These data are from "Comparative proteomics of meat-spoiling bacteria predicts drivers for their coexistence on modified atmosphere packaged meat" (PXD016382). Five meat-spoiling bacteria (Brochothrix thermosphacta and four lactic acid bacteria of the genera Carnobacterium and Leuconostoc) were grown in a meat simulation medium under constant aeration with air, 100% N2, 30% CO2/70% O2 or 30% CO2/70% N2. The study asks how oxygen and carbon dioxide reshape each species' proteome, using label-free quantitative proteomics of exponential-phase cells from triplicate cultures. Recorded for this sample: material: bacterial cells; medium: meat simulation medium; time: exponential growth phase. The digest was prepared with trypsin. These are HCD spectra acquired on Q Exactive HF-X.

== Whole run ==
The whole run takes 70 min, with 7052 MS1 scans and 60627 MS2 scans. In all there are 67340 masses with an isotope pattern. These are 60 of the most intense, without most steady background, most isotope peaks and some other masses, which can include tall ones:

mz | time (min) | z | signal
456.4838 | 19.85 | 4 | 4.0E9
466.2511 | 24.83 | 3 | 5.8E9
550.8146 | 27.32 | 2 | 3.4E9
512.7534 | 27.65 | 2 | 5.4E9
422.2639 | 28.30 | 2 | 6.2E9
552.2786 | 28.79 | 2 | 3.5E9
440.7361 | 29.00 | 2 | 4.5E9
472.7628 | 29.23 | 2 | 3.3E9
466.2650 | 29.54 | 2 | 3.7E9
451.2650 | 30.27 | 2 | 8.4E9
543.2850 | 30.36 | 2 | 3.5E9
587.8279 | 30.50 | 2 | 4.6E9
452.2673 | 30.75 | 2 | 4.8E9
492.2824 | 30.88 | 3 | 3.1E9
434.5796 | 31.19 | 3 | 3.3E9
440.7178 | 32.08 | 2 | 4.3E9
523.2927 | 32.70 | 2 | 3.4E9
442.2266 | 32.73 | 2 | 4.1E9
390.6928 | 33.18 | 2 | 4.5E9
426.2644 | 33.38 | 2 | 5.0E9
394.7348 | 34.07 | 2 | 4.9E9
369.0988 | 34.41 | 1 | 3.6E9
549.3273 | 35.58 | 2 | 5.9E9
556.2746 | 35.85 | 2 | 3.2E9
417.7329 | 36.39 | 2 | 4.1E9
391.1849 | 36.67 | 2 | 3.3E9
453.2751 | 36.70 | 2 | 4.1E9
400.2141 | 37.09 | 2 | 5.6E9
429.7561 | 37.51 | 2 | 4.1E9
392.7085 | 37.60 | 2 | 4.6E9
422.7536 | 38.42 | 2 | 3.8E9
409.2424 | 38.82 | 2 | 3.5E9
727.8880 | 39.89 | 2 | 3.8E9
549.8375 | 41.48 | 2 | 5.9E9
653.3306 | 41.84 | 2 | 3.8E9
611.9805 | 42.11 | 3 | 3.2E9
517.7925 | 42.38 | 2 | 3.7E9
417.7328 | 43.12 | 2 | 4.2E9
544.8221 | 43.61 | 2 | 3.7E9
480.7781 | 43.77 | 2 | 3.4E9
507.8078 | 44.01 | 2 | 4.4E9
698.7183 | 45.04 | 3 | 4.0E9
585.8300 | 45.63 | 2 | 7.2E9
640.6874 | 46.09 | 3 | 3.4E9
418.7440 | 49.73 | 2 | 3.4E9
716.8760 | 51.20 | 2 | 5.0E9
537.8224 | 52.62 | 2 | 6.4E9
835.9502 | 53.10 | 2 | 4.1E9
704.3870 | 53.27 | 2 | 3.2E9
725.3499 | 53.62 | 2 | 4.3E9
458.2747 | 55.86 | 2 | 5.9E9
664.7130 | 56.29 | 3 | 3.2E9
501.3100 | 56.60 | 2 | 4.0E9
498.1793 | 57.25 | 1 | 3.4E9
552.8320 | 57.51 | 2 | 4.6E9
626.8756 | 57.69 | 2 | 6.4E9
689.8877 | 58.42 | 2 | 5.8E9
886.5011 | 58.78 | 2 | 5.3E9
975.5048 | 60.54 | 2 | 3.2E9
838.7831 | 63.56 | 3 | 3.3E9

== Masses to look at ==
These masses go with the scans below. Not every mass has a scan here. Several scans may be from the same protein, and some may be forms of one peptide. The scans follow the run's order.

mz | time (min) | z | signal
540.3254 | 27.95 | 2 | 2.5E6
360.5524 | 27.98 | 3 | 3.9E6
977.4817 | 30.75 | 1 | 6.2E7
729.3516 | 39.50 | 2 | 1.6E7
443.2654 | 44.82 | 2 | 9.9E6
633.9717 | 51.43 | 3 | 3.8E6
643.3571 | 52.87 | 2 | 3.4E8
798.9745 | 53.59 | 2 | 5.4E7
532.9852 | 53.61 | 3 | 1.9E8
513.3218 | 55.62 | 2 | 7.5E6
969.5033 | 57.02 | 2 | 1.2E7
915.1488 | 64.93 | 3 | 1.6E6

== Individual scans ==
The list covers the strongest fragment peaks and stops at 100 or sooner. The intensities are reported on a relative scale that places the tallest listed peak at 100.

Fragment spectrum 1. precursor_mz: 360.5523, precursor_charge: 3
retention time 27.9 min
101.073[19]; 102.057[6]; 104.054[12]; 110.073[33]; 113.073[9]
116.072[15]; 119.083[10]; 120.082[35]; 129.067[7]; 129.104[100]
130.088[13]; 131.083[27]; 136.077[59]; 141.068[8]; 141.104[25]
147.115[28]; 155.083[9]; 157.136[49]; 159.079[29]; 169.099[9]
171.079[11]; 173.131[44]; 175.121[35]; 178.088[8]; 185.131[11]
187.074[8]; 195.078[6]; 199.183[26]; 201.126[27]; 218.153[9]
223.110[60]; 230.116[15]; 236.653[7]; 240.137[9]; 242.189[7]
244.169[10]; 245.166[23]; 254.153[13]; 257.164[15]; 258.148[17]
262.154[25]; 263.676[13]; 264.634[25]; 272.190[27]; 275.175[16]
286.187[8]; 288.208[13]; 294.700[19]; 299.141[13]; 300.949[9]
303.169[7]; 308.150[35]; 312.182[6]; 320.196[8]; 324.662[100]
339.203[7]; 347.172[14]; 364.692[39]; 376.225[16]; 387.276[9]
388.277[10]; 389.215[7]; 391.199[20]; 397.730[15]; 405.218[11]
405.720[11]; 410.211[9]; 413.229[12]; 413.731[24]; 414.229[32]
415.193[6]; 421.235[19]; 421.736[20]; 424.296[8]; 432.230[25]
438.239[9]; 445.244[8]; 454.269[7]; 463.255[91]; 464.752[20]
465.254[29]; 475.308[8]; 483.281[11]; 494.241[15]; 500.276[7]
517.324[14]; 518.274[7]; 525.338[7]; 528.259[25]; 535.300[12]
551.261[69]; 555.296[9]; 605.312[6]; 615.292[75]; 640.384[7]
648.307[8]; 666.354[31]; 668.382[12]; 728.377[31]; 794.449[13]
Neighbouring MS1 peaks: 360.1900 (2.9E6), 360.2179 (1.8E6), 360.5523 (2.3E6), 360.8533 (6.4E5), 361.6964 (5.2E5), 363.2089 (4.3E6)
Interpretation: IKQFVSTQK as its M+1 isotope, 90%
From: LTA synthase family protein (KII88_01735, A0AB35FXG1)
Interpreted peaks: y_1 147.115, y_2 275.175, y_3 376.225, y_4 463.255, y_8++ 483.281, b_2 242.189, b_4 517.324, y_1-H2O 129.104, y_1-NH3 130.088, y_2-H2O 257.164, y_2-NH3 258.148, y_4-H2O 445.244, immonium Q 101.073, immonium F 120.082

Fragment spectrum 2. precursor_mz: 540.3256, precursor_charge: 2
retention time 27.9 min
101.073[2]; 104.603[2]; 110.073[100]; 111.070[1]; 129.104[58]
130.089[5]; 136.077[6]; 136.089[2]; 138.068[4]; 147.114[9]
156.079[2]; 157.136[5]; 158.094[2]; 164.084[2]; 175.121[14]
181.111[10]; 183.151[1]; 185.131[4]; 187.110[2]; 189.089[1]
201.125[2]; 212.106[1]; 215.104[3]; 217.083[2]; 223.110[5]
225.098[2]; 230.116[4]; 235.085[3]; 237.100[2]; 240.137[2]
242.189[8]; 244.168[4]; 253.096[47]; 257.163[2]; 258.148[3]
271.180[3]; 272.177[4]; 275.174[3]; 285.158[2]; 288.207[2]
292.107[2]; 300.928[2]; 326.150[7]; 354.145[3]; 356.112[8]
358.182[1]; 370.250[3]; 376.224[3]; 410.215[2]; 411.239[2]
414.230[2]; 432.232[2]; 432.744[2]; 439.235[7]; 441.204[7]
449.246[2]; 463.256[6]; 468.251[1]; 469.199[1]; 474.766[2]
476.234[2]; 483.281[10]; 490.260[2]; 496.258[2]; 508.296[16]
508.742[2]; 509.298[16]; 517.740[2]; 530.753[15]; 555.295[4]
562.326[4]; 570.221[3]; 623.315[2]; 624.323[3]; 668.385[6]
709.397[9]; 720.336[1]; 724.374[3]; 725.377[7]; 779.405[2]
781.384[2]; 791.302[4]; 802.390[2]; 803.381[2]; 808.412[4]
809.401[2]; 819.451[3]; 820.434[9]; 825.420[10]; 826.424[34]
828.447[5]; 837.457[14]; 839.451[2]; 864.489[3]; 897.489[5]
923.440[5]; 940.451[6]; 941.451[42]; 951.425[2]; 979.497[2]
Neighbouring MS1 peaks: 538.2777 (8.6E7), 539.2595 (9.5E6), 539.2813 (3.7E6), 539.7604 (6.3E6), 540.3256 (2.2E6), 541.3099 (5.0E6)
Interpretation: IKQFVSTQK as its M+1 isotope, 90%
From: LTA synthase family protein (KII88_01735, A0AB35FXG1)
Interpreted peaks: y_1 147.114, y_2 275.174, y_3 376.224, y_4 463.256, y_5 562.326, y_6 709.397, y_7 837.457, y_8++ 483.281, b_2 242.189, b_3 370.250, y_1-H2O 129.104, y_1-NH3 130.089, y_2-H2O 257.163, y_2-NH3 258.148, y_7-H2O 819.451, y_7-NH3 820.434, y_8-NH3++ 474.766, immonium Q 101.073

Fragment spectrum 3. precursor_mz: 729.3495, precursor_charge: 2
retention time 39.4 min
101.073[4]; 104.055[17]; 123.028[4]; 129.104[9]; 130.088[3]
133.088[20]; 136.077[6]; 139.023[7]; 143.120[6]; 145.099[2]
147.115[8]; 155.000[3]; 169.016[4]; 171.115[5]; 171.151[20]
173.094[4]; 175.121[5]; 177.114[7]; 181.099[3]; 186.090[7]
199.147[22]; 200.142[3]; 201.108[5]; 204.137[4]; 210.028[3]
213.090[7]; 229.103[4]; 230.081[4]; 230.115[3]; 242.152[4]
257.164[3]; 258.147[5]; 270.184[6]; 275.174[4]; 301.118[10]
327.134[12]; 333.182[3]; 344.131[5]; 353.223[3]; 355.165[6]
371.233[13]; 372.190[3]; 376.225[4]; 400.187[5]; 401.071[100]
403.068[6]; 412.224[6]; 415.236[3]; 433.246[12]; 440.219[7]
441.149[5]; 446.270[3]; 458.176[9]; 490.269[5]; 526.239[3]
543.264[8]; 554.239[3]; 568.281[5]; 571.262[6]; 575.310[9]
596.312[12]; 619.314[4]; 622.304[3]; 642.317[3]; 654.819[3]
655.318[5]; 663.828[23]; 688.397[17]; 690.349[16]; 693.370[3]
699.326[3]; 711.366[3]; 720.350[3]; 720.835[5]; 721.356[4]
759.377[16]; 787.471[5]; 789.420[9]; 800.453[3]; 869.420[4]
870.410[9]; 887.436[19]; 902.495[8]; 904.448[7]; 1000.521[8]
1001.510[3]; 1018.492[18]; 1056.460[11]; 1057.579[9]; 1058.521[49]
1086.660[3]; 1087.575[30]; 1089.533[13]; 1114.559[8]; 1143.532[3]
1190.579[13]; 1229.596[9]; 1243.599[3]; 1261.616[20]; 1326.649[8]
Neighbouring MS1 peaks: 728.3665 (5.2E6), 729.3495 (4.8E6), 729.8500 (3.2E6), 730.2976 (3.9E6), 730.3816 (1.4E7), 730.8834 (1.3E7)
Interpretation: MPDNIQYYGTQK, 99%
From: LTA synthase family protein (KII88_01735, A0AB35FXG1)
Interpreted peaks: y_1 147.115, y_2 275.174, y_3 376.225, y_4 433.246, y_5 596.312, y_6 759.377, y_7 887.436, y_8 1000.521, y_9 1114.559, y_10 1229.596, y_11 1326.649, y_11++ 663.828, b_2 229.103, b_3 344.131, b_4 458.176, b_5 571.262, b_6 699.326, y_1-H2O 129.104, y_1-NH3 130.088, y_2-H2O 257.164, y_2-NH3 258.147, y_4-H2O 415.236, y_7-H2O 869.420, y_7-NH3 870.410, y_11-H2O++ 654.819, y_11-NH3++ 655.318, b_4-NH3 441.149, b_5-NH3 554.239, a_2 201.108, a_5 543.264, p-H2O++ 720.350, p-NH3++ 720.835, int. PDN 327.134, int. PDNI 440.219, int. IQYY 568.281, immonium Q 101.073, immonium M 104.055, immonium Y 136.077

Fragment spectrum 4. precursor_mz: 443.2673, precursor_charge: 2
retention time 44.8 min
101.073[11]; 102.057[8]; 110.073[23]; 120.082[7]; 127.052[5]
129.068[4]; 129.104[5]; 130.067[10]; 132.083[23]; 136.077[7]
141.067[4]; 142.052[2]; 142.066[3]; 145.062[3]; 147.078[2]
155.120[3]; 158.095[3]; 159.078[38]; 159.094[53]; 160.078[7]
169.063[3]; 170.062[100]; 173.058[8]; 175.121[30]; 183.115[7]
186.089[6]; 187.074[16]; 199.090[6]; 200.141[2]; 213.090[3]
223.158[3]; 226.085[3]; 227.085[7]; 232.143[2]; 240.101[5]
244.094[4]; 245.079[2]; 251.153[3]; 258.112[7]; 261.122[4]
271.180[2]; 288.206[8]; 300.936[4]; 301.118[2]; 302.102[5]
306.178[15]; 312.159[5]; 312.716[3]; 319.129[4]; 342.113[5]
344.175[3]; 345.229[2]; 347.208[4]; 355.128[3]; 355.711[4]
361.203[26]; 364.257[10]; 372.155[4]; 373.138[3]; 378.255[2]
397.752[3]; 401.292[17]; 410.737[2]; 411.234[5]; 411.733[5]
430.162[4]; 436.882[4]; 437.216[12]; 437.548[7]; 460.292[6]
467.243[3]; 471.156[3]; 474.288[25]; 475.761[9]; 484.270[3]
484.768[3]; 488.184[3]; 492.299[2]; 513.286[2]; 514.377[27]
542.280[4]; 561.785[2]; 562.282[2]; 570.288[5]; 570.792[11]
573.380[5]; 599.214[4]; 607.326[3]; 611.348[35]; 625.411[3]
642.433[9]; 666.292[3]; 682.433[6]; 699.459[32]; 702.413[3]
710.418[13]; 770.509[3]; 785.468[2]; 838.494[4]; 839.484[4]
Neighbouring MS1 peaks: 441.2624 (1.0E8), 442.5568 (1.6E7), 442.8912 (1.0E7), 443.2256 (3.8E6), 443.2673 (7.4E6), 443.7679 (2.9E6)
Interpretation: N[+0.9840]AGQIILR, 98%
From: Aldo/keto reductase (KII88_06155, A0AB35FZS0)
Interpreted peaks: y_1 175.121, y_2 288.206, y_3 401.292, y_4 514.377, y_5 642.433, y_6 699.459, b_2 187.074, b_3 244.094, b_4 372.155, y_1-NH3 158.095, y_2-NH3 271.180, y_5-NH3 625.411, y_6-NH3 682.433, b_2-H2O 169.063, b_3-H2O 226.085, b_4-NH3 355.128, a_2 159.078, immonium Q 101.073

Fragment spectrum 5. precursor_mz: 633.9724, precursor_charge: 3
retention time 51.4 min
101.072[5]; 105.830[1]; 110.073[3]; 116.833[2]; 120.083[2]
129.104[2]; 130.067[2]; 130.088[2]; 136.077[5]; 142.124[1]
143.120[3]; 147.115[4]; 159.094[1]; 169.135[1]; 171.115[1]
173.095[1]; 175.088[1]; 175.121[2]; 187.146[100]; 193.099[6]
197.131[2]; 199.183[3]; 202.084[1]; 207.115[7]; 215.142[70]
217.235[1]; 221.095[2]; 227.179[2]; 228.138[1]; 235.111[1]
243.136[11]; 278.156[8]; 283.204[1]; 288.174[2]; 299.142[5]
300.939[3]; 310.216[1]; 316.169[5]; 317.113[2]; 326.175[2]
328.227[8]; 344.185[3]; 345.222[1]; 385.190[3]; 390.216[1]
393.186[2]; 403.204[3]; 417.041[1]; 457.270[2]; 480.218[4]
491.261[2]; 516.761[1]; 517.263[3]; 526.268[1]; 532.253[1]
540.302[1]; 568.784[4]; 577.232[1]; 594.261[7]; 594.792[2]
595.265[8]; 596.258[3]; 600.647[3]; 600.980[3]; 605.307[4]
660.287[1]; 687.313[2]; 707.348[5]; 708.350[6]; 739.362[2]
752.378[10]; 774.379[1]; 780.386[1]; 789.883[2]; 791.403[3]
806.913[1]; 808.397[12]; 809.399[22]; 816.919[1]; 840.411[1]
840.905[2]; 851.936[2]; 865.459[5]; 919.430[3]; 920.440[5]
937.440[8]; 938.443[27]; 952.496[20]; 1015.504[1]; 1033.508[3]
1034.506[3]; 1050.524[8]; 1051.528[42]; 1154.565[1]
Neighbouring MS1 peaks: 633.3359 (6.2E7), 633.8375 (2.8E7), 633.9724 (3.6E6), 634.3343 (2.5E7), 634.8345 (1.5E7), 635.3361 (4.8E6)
Interpretation: GYTTAAFHGDVASFWNR, 90%
From: LTA synthase family protein (KII88_01735, A0AB35FXG1)
Interpreted peaks: y_1 175.121, y_6 780.386, y_10++ 594.792, y_13++ 739.362, y_14++ 789.883, y_15++ 840.411, b_2 221.095, y_9-H2O 1033.508, a_2 193.099, immonium H 110.073, immonium F 120.083, immonium Y 136.077, immonium W 159.094, y_15++ 13C 840.905, y_9-H2O 13C 1034.506
Another precursor seems to contribute: TLLETLNSDMK (2+, m/z 632.84): y_1 147.115, b_2 215.142, y_2 278.156, b_3 328.227, y_3 393.186, b_4 457.270, y_4 480.218, y_5 594.261, y_6 707.348, y_7 808.397, y_8 937.440, y_9 1050.524

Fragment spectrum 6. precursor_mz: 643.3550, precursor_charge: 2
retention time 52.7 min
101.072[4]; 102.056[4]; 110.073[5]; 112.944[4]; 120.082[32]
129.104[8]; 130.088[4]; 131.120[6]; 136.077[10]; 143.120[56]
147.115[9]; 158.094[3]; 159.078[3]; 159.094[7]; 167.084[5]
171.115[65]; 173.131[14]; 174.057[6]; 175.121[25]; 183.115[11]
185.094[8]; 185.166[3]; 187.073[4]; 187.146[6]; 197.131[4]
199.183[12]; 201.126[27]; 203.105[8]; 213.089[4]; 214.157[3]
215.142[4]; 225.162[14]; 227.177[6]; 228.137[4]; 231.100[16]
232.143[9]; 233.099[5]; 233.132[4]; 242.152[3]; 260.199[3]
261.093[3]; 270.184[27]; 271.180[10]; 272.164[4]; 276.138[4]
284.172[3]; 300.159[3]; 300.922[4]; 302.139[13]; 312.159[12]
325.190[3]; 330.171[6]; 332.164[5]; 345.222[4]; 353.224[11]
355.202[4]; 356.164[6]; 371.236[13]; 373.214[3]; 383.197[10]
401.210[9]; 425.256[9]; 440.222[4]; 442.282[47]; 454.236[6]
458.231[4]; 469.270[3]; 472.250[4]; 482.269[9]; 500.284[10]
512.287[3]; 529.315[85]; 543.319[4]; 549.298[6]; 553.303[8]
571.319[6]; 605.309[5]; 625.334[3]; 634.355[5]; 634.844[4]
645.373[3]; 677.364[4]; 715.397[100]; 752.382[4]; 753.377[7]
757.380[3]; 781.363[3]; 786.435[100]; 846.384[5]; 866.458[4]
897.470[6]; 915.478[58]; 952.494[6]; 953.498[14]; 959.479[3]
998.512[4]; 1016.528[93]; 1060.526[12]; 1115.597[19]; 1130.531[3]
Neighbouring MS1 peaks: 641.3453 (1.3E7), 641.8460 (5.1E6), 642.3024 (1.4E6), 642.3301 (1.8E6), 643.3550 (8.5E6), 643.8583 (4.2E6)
Interpretation: GIVTEAWSPLGR, 99%
From: Aldo/keto reductase (KII88_06155, A0AB35FZS0)
Interpreted peaks: y_1 175.121, y_2 232.143, y_4 442.282, y_5 529.315, y_6 715.397, y_7 786.435, y_8 915.478, y_9 1016.528, y_10 1115.597, b_2 171.115, b_3 270.184, b_4 371.236, b_6 571.319, y_1-NH3 158.094, y_4-NH3 425.256, y_5-NH3 512.287, y_8-H2O 897.470, y_9-H2O 998.512, y_10-H2O++ 549.298, b_4-H2O 353.224, b_5-H2O 482.269, b_6-H2O 553.303, a_2 143.120, a_6 543.319, p-H2O++ 634.355, p-NH3++ 634.844, int. SP-H2O 167.084, int. VT-CO 173.131, int. VT-H2O 183.115, int. SP 185.094, int. VT 201.126, int. TE-CO 203.105, int. TE-H2O 213.089, int. TE 231.100, int. TEA 302.139, int. VTE-H2O 312.159, int. VTE 330.171, int. SPLG 355.202, int. VTEA 401.210, immonium E 102.056, immonium W 159.094

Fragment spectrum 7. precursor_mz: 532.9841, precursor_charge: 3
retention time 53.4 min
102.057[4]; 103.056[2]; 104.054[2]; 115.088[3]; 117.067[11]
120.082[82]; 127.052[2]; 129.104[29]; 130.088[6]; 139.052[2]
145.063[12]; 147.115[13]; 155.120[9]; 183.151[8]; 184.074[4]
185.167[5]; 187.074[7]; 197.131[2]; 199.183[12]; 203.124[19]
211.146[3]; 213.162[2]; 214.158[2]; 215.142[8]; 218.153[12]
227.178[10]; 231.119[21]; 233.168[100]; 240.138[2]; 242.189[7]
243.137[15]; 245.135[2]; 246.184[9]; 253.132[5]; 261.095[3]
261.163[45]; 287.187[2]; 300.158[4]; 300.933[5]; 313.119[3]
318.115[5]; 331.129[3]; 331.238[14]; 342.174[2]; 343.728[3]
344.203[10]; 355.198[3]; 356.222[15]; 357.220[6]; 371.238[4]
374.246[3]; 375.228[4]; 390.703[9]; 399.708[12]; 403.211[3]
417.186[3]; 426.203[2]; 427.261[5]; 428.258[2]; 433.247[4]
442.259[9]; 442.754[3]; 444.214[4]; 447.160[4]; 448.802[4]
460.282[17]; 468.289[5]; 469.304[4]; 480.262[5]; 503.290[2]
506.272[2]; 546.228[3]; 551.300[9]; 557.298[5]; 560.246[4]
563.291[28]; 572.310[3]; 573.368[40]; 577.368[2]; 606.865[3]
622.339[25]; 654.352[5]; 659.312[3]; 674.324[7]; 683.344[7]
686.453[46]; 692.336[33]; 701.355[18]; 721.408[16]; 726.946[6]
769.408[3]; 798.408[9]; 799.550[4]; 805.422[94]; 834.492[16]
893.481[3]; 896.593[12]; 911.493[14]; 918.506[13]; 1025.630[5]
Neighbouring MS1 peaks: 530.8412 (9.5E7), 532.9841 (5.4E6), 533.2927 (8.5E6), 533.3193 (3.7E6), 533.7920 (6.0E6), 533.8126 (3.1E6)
Interpretation: GSGELKEPIILELAK, 99%
From: Aldo/keto reductase (KII88_06155, A0AB35FZS0)
Interpreted peaks: y_1 147.115, y_2 218.153, y_3 331.238, y_4 460.282, y_5 573.368, y_5++ 287.187, y_6 686.453, y_6++ 343.728, y_8 896.593, y_8++ 448.802, y_9 1025.630, y_10++ 577.368, y_13++ 726.946, b_2 145.063, b_4 331.129, b_5 444.214, b_6 572.310, b_7 701.355, b_8 798.408, b_8++ 399.708, b_9 911.493, y_1-H2O 129.104, y_1-NH3 130.088, b_2-H2O 127.052, b_3-H2O 184.074, b_4-H2O 313.119, b_5-H2O 426.203, b_7-H2O 683.344, b_7-H2O++ 342.174, b_8-H2O++ 390.703, b_9-H2O 893.481, a_2 117.067, int. GEL 300.158, int. ILE 356.222, int. LELA 427.261, int. GELK 428.258, int. LKEP 468.289, immonium E 102.057
Another precursor seems to contribute: FLLEGMEVK (2+, m/z 533.29): y_2 246.184, b_2 261.163, b_3 374.246, y_3 375.228, b_4 503.290, y_4 506.272, y_5 563.291, y_6 692.336, y_7 805.422, y_8 918.506

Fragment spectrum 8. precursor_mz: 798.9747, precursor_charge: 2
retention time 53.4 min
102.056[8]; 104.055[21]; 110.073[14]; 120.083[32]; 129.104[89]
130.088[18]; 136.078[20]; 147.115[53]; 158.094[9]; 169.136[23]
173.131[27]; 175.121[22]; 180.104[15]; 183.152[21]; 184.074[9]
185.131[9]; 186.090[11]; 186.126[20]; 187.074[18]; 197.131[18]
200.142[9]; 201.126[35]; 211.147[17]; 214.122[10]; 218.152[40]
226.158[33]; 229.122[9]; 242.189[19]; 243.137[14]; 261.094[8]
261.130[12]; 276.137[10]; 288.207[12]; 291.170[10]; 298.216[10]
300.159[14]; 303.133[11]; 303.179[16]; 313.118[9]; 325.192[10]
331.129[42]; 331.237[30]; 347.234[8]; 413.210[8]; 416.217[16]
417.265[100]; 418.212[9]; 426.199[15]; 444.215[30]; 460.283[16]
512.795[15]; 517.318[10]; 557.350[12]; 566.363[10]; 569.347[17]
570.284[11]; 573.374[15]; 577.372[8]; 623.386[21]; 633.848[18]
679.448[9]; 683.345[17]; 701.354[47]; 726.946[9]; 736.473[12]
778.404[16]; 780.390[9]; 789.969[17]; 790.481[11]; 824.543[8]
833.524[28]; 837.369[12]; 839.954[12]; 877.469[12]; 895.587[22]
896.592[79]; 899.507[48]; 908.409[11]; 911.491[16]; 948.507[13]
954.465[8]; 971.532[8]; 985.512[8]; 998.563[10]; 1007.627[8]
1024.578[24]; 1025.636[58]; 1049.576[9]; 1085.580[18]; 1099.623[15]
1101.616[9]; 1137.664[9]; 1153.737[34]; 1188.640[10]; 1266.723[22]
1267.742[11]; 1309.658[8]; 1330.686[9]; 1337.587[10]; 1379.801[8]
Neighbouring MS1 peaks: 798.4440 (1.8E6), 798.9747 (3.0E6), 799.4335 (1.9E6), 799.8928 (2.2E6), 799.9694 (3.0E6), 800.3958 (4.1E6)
Same neutral mass as scan 7, at another charge and at about the same time. Shared peaks include scan 7's y_2, y_3, y_4, y_5, y_8, y_9, y_10++ and y_13++.
Interpretation: GSGELKEPIILELAK, 99%
From: Aldo/keto reductase (KII88_06155, A0AB35FZS0)
Interpreted peaks: y_1 147.115, y_2 218.152, y_3 331.237, y_4 460.283, y_5 573.374, y_8 896.592, y_9 1025.636, y_10 1153.737, y_10++ 577.372, y_13++ 726.946, b_4 331.129, b_5 444.215, b_7 701.354, b_9 911.491, b_10 1024.578, b_10++ 512.795, b_11 1137.664, b_13 1379.801, y_1-H2O 129.104, y_1-NH3 130.088, y_2-H2O 200.142, y_2-NH3 201.126, y_9-H2O 1007.627, b_3-H2O 184.074, b_4-H2O 313.118, b_5-H2O 426.199, b_7-H2O 683.345, b_8-H2O 780.390, a_4 303.133, a_5 416.217, p-H2O++ 789.969, int. GEL 300.159, int. PIILE 566.363, int. PIILEL 679.448, immonium E 102.056
Another precursor seems to contribute: RTQVLILAPSQELAMQTTAVAR (3+, m/z 799.79): y_1 175.121, y_5 517.318, b_7 824.543, y_8 877.469, b_8 895.587, y_9 948.507

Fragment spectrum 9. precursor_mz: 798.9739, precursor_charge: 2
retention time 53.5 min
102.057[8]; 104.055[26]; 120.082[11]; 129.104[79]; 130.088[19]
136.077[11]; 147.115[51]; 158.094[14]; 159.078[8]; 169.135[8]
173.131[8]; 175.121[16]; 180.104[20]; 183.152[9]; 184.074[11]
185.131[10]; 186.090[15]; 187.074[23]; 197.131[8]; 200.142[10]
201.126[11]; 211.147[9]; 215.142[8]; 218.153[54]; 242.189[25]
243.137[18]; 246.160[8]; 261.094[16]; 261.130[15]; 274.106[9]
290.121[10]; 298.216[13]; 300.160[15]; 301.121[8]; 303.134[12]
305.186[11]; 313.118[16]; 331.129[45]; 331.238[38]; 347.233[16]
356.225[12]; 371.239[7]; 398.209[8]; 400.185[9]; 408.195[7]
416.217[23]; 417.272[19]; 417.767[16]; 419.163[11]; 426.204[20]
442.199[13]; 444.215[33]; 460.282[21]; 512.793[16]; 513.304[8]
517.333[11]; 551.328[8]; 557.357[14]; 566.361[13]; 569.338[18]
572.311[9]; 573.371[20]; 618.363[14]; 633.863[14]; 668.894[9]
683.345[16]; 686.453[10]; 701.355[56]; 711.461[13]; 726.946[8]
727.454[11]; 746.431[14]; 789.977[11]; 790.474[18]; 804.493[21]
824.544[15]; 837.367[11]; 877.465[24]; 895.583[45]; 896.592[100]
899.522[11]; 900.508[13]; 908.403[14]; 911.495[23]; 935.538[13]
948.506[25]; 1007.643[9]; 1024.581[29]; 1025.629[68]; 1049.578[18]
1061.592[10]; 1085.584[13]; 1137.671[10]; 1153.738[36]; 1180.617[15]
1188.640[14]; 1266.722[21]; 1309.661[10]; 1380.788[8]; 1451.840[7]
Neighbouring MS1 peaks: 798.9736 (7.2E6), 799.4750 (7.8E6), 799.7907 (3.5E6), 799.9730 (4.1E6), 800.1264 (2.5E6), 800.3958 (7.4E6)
The same precursor as scan 8 and at about the same time. Recurring here: scan 8's y_2, y_3, y_4, y_5, y_8, y_9, y_10 and y_13++.
Interpretation: GSGELKEPIILELAK, 99%
From: Aldo/keto reductase (KII88_06155, A0AB35FZS0)
Interpreted peaks: y_1 147.115, y_2 218.153, y_3 331.238, y_4 460.282, y_5 573.371, y_6 686.453, y_8 896.592, y_9 1025.629, y_10 1153.738, y_13++ 726.946, b_4 331.129, b_5 444.215, b_6 572.311, b_7 701.355, b_9 911.495, b_10 1024.581, b_10++ 512.793, b_11 1137.671, b_11++ 569.338, b_12++ 633.863, y_1-H2O 129.104, y_1-NH3 130.088, y_2-H2O 200.142, y_2-NH3 201.126, b_3-H2O 184.074, b_4-H2O 313.118, b_5-H2O 426.204, b_7-H2O 683.345, a_4 303.134, a_5 416.217, int. GE-CO 159.078, int. PI-CO 183.152, int. LA 185.131, int. GE 187.074, int. PI 211.147, int. EL-CO 215.142, int. LK 242.189, int. EL 243.137, int. SGE 274.106, int. GEL 300.160, int. ILE 356.225, int. PIILE 566.361, immonium E 102.057, y_13++ 13C 727.454
Another precursor seems to contribute: RTQVLILAPSQELAMQTTAVAR (3+, m/z 799.79): y_1 175.121, y_2 246.160, y_6 618.363, b_6 711.461, b_7 824.544, y_8 877.465, b_8 895.583, y_9 948.506, y_10 1061.592

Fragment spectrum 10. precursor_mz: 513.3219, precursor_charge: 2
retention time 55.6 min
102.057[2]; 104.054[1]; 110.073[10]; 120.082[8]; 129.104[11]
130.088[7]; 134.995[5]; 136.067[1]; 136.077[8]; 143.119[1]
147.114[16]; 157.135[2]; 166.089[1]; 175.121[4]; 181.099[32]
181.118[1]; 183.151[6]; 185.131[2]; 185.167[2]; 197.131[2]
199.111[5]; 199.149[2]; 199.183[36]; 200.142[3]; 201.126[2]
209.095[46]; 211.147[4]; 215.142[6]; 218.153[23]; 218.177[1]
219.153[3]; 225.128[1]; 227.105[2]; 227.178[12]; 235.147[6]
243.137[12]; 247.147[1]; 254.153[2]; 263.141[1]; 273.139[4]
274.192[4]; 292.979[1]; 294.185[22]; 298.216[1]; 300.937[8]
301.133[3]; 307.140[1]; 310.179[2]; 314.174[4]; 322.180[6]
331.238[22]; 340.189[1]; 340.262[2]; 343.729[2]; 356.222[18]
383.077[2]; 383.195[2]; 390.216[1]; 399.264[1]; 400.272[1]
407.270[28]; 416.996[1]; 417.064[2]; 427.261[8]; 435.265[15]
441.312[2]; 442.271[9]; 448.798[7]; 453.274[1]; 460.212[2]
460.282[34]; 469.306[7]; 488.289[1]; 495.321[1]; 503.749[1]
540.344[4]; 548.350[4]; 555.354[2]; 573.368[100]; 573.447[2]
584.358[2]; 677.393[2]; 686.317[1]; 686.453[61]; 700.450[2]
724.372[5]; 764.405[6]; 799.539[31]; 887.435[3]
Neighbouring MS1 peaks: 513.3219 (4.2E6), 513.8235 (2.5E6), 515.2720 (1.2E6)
Compared with scan 7, the neutral mass is about 571.30 Da lighter. Recurring here: that scan's y_1, y_2, y_3, y_4, y_5, y_6, y_6++ and y_8++. Moved by the same mass: scan 7's b_8 to 227.105 (b_2 here), b_9 to 340.189 (b_3 here).
Interpretation: EPIILELAK, 99%
From: Aldo/keto reductase (KII88_06155, A0AB35FZS0)
Interpreted peaks: y_1 147.114, y_2 218.153, y_3 331.238, y_4 460.282, y_5 573.368, y_6 686.453, y_6++ 343.729, y_7 799.539, y_7++ 400.272, y_8++ 448.798, b_2 227.105, b_3 340.189, b_4 453.274, y_1-H2O 129.104, y_1-NH3 130.088, y_2-H2O 200.142, y_2-NH3 201.126, y_4-H2O 442.271, y_5-H2O 555.354, b_2-H2O 209.095, b_3-H2O 322.180, b_4-H2O 435.265, b_5-H2O 548.350, b_6-H2O 677.393, a_1 102.057, a_2 199.111, int. LA-CO 157.135, int. PI-CO 183.151, int. LA 185.131, int. II-CO 199.183, int. PI 211.147, int. LE-CO 215.142, int. LE-H2O 225.128, int. II 227.178, int. LE 243.137, int. ELA 314.174, int. IIL 340.262, int. ILE 356.222, int. LELA 427.261, int. IILE 469.306, y_2 13C 219.153

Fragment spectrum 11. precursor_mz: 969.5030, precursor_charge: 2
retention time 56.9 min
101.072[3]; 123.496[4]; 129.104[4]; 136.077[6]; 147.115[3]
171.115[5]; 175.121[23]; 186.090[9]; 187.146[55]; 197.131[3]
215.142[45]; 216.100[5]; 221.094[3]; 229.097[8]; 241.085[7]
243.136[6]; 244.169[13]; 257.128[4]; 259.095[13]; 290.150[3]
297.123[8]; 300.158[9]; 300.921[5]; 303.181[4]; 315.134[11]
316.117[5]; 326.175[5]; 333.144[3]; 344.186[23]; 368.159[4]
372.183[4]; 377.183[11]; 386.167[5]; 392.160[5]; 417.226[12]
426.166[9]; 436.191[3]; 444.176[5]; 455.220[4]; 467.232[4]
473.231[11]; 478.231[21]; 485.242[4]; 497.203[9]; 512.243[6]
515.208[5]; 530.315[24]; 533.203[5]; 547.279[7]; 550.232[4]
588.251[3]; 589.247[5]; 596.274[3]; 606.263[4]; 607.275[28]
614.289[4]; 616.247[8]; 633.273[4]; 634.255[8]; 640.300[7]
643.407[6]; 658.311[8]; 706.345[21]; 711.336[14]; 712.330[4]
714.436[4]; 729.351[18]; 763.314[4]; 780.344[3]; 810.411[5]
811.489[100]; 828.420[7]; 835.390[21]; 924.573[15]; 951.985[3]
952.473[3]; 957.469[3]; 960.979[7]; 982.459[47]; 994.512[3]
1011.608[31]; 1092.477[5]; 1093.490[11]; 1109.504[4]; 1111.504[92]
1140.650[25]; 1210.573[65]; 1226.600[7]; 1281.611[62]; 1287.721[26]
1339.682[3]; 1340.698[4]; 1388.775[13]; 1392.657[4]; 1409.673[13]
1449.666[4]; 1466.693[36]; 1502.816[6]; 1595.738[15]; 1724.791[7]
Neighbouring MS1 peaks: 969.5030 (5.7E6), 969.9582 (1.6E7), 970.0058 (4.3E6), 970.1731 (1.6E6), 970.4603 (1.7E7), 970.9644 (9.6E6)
Interpretation: YGTNNTFESLPAILNQR, 99%
From: LTA synthase family protein (KII88_01735, A0AB35FXG1)
Interpreted peaks: y_1 175.121, y_2 303.181, y_3 417.226, y_4 530.315, y_6 714.436, y_7 811.489, y_8 924.573, y_9 1011.608, y_10 1140.650, y_11 1287.721, y_12 1388.775, y_13 1502.816, b_2 221.094, b_4 436.191, b_5 550.232, b_5-NH3 533.203, b_6-H2O 633.273, b_6-NH3 634.255, b_7-H2O 780.344, b_10-H2O 1109.504, p-NH3++ 960.979, immonium Q 101.072, immonium Y 136.077
Another precursor seems to contribute: TLEEGQAVEFEVETSDR (2+, m/z 969.96): b_2 215.142, y_2 290.150, b_3 344.186, y_3 377.183, b_4 473.231, y_4 478.231, y_5 607.275, b_6 658.311, y_6 706.345, b_7 729.351, b_8 828.420, y_7 835.390, b_9 957.469, y_8 982.459, y_9 1111.504, y_10 1210.573, y_11 1281.611, y_12 1409.673, y_13 1466.693, y_14 1595.738, y_15 1724.791

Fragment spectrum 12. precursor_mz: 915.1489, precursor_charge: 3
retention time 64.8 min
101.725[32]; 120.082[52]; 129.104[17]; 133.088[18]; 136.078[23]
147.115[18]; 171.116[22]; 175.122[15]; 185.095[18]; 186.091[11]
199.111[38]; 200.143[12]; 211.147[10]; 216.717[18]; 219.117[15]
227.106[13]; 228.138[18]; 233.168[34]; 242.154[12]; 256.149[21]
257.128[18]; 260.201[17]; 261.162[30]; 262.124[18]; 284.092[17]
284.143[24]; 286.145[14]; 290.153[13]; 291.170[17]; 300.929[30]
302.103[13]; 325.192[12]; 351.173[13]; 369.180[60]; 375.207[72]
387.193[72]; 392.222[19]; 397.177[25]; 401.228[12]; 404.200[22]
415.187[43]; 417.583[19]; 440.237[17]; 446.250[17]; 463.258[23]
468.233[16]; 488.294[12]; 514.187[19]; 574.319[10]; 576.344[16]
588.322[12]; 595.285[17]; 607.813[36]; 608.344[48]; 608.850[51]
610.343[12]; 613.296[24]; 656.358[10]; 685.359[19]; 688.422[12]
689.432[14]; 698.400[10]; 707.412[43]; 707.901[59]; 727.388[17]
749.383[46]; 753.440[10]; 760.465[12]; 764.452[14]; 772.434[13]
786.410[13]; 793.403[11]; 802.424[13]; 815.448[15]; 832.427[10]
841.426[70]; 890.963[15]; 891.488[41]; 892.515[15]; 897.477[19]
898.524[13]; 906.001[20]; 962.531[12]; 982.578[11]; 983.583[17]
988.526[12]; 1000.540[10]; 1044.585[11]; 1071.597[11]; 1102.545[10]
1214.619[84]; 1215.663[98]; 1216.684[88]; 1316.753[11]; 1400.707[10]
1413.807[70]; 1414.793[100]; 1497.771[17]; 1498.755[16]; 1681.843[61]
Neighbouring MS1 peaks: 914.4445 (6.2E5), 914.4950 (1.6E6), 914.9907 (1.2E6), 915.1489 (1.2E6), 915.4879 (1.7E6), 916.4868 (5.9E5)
Interpretation: IFNLANAAFVPSPWPESVFEHELK as its M+1 isotope, 99%
From: [Ribosomal protein bS18]-alanine N-acetyltransferase (rimI, A0AB35G1A7)
Interpreted peaks: y_1 147.115, y_2 260.201, y_6 802.424, y_8 988.526, y_10 1214.619, y_10++ 607.813, y_11 1400.707, y_12 1497.771, y_12++ 749.383, y_14 1681.843, y_14++ 841.426, y_15++ 890.963, b_2 261.162, b_3 375.207, b_4 488.294, b_8 815.448, b_9 962.531, y_1-H2O 129.104, y_14-H2O++ 832.427, b_6-NH3 656.358, b_7-NH3 727.388, a_2 233.168, int. ANA 257.128, int. AAF 290.153, int. NAAF 404.200, int. PSPW 468.233, immonium F 120.082

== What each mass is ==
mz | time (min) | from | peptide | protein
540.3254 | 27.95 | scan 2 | IKQFVSTQK as its M+1 isotope | LTA synthase family protein (A0AB35FXG1)
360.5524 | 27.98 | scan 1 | IKQFVSTQK as its M+1 isotope | LTA synthase family protein (A0AB35FXG1)
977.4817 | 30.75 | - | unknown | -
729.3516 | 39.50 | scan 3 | MPDNIQYYGTQK | LTA synthase family protein (A0AB35FXG1)
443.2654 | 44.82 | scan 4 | N[+0.9840]AGQIILR | Aldo/keto reductase (A0AB35FZS0)
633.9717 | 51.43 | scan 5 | GYTTAAFHGDVASFWNR | LTA synthase family protein (A0AB35FXG1)
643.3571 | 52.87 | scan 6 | GIVTEAWSPLGR | Aldo/keto reductase (A0AB35FZS0)
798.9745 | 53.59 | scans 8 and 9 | GSGELKEPIILELAK | Aldo/keto reductase (A0AB35FZS0)
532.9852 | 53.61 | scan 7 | GSGELKEPIILELAK | Aldo/keto reductase (A0AB35FZS0)
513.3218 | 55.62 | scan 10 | EPIILELAK | Aldo/keto reductase (A0AB35FZS0)
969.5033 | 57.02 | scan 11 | YGTNNTFESLPAILNQR | LTA synthase family protein (A0AB35FXG1)
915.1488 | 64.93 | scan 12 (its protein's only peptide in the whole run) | IFNLANAAFVPSPWPESVFEHELK as its M+1 isotope | rimI (rests on one peptide)

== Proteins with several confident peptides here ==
- Scans 1, 2, 3, 5 and 11: 4 peptides of LTA synthase family protein (KII88_01735, A0AB35FXG1). These scans cover residues 244-264 and 341-374 of its 721 residues.
- Scans 4, 6, 7, 8, 9 and 10: 4 peptides of Aldo/keto reductase (KII88_06155, A0AB35FZS0). These scans cover residues 184-210 and 215-222 of its 282 residues.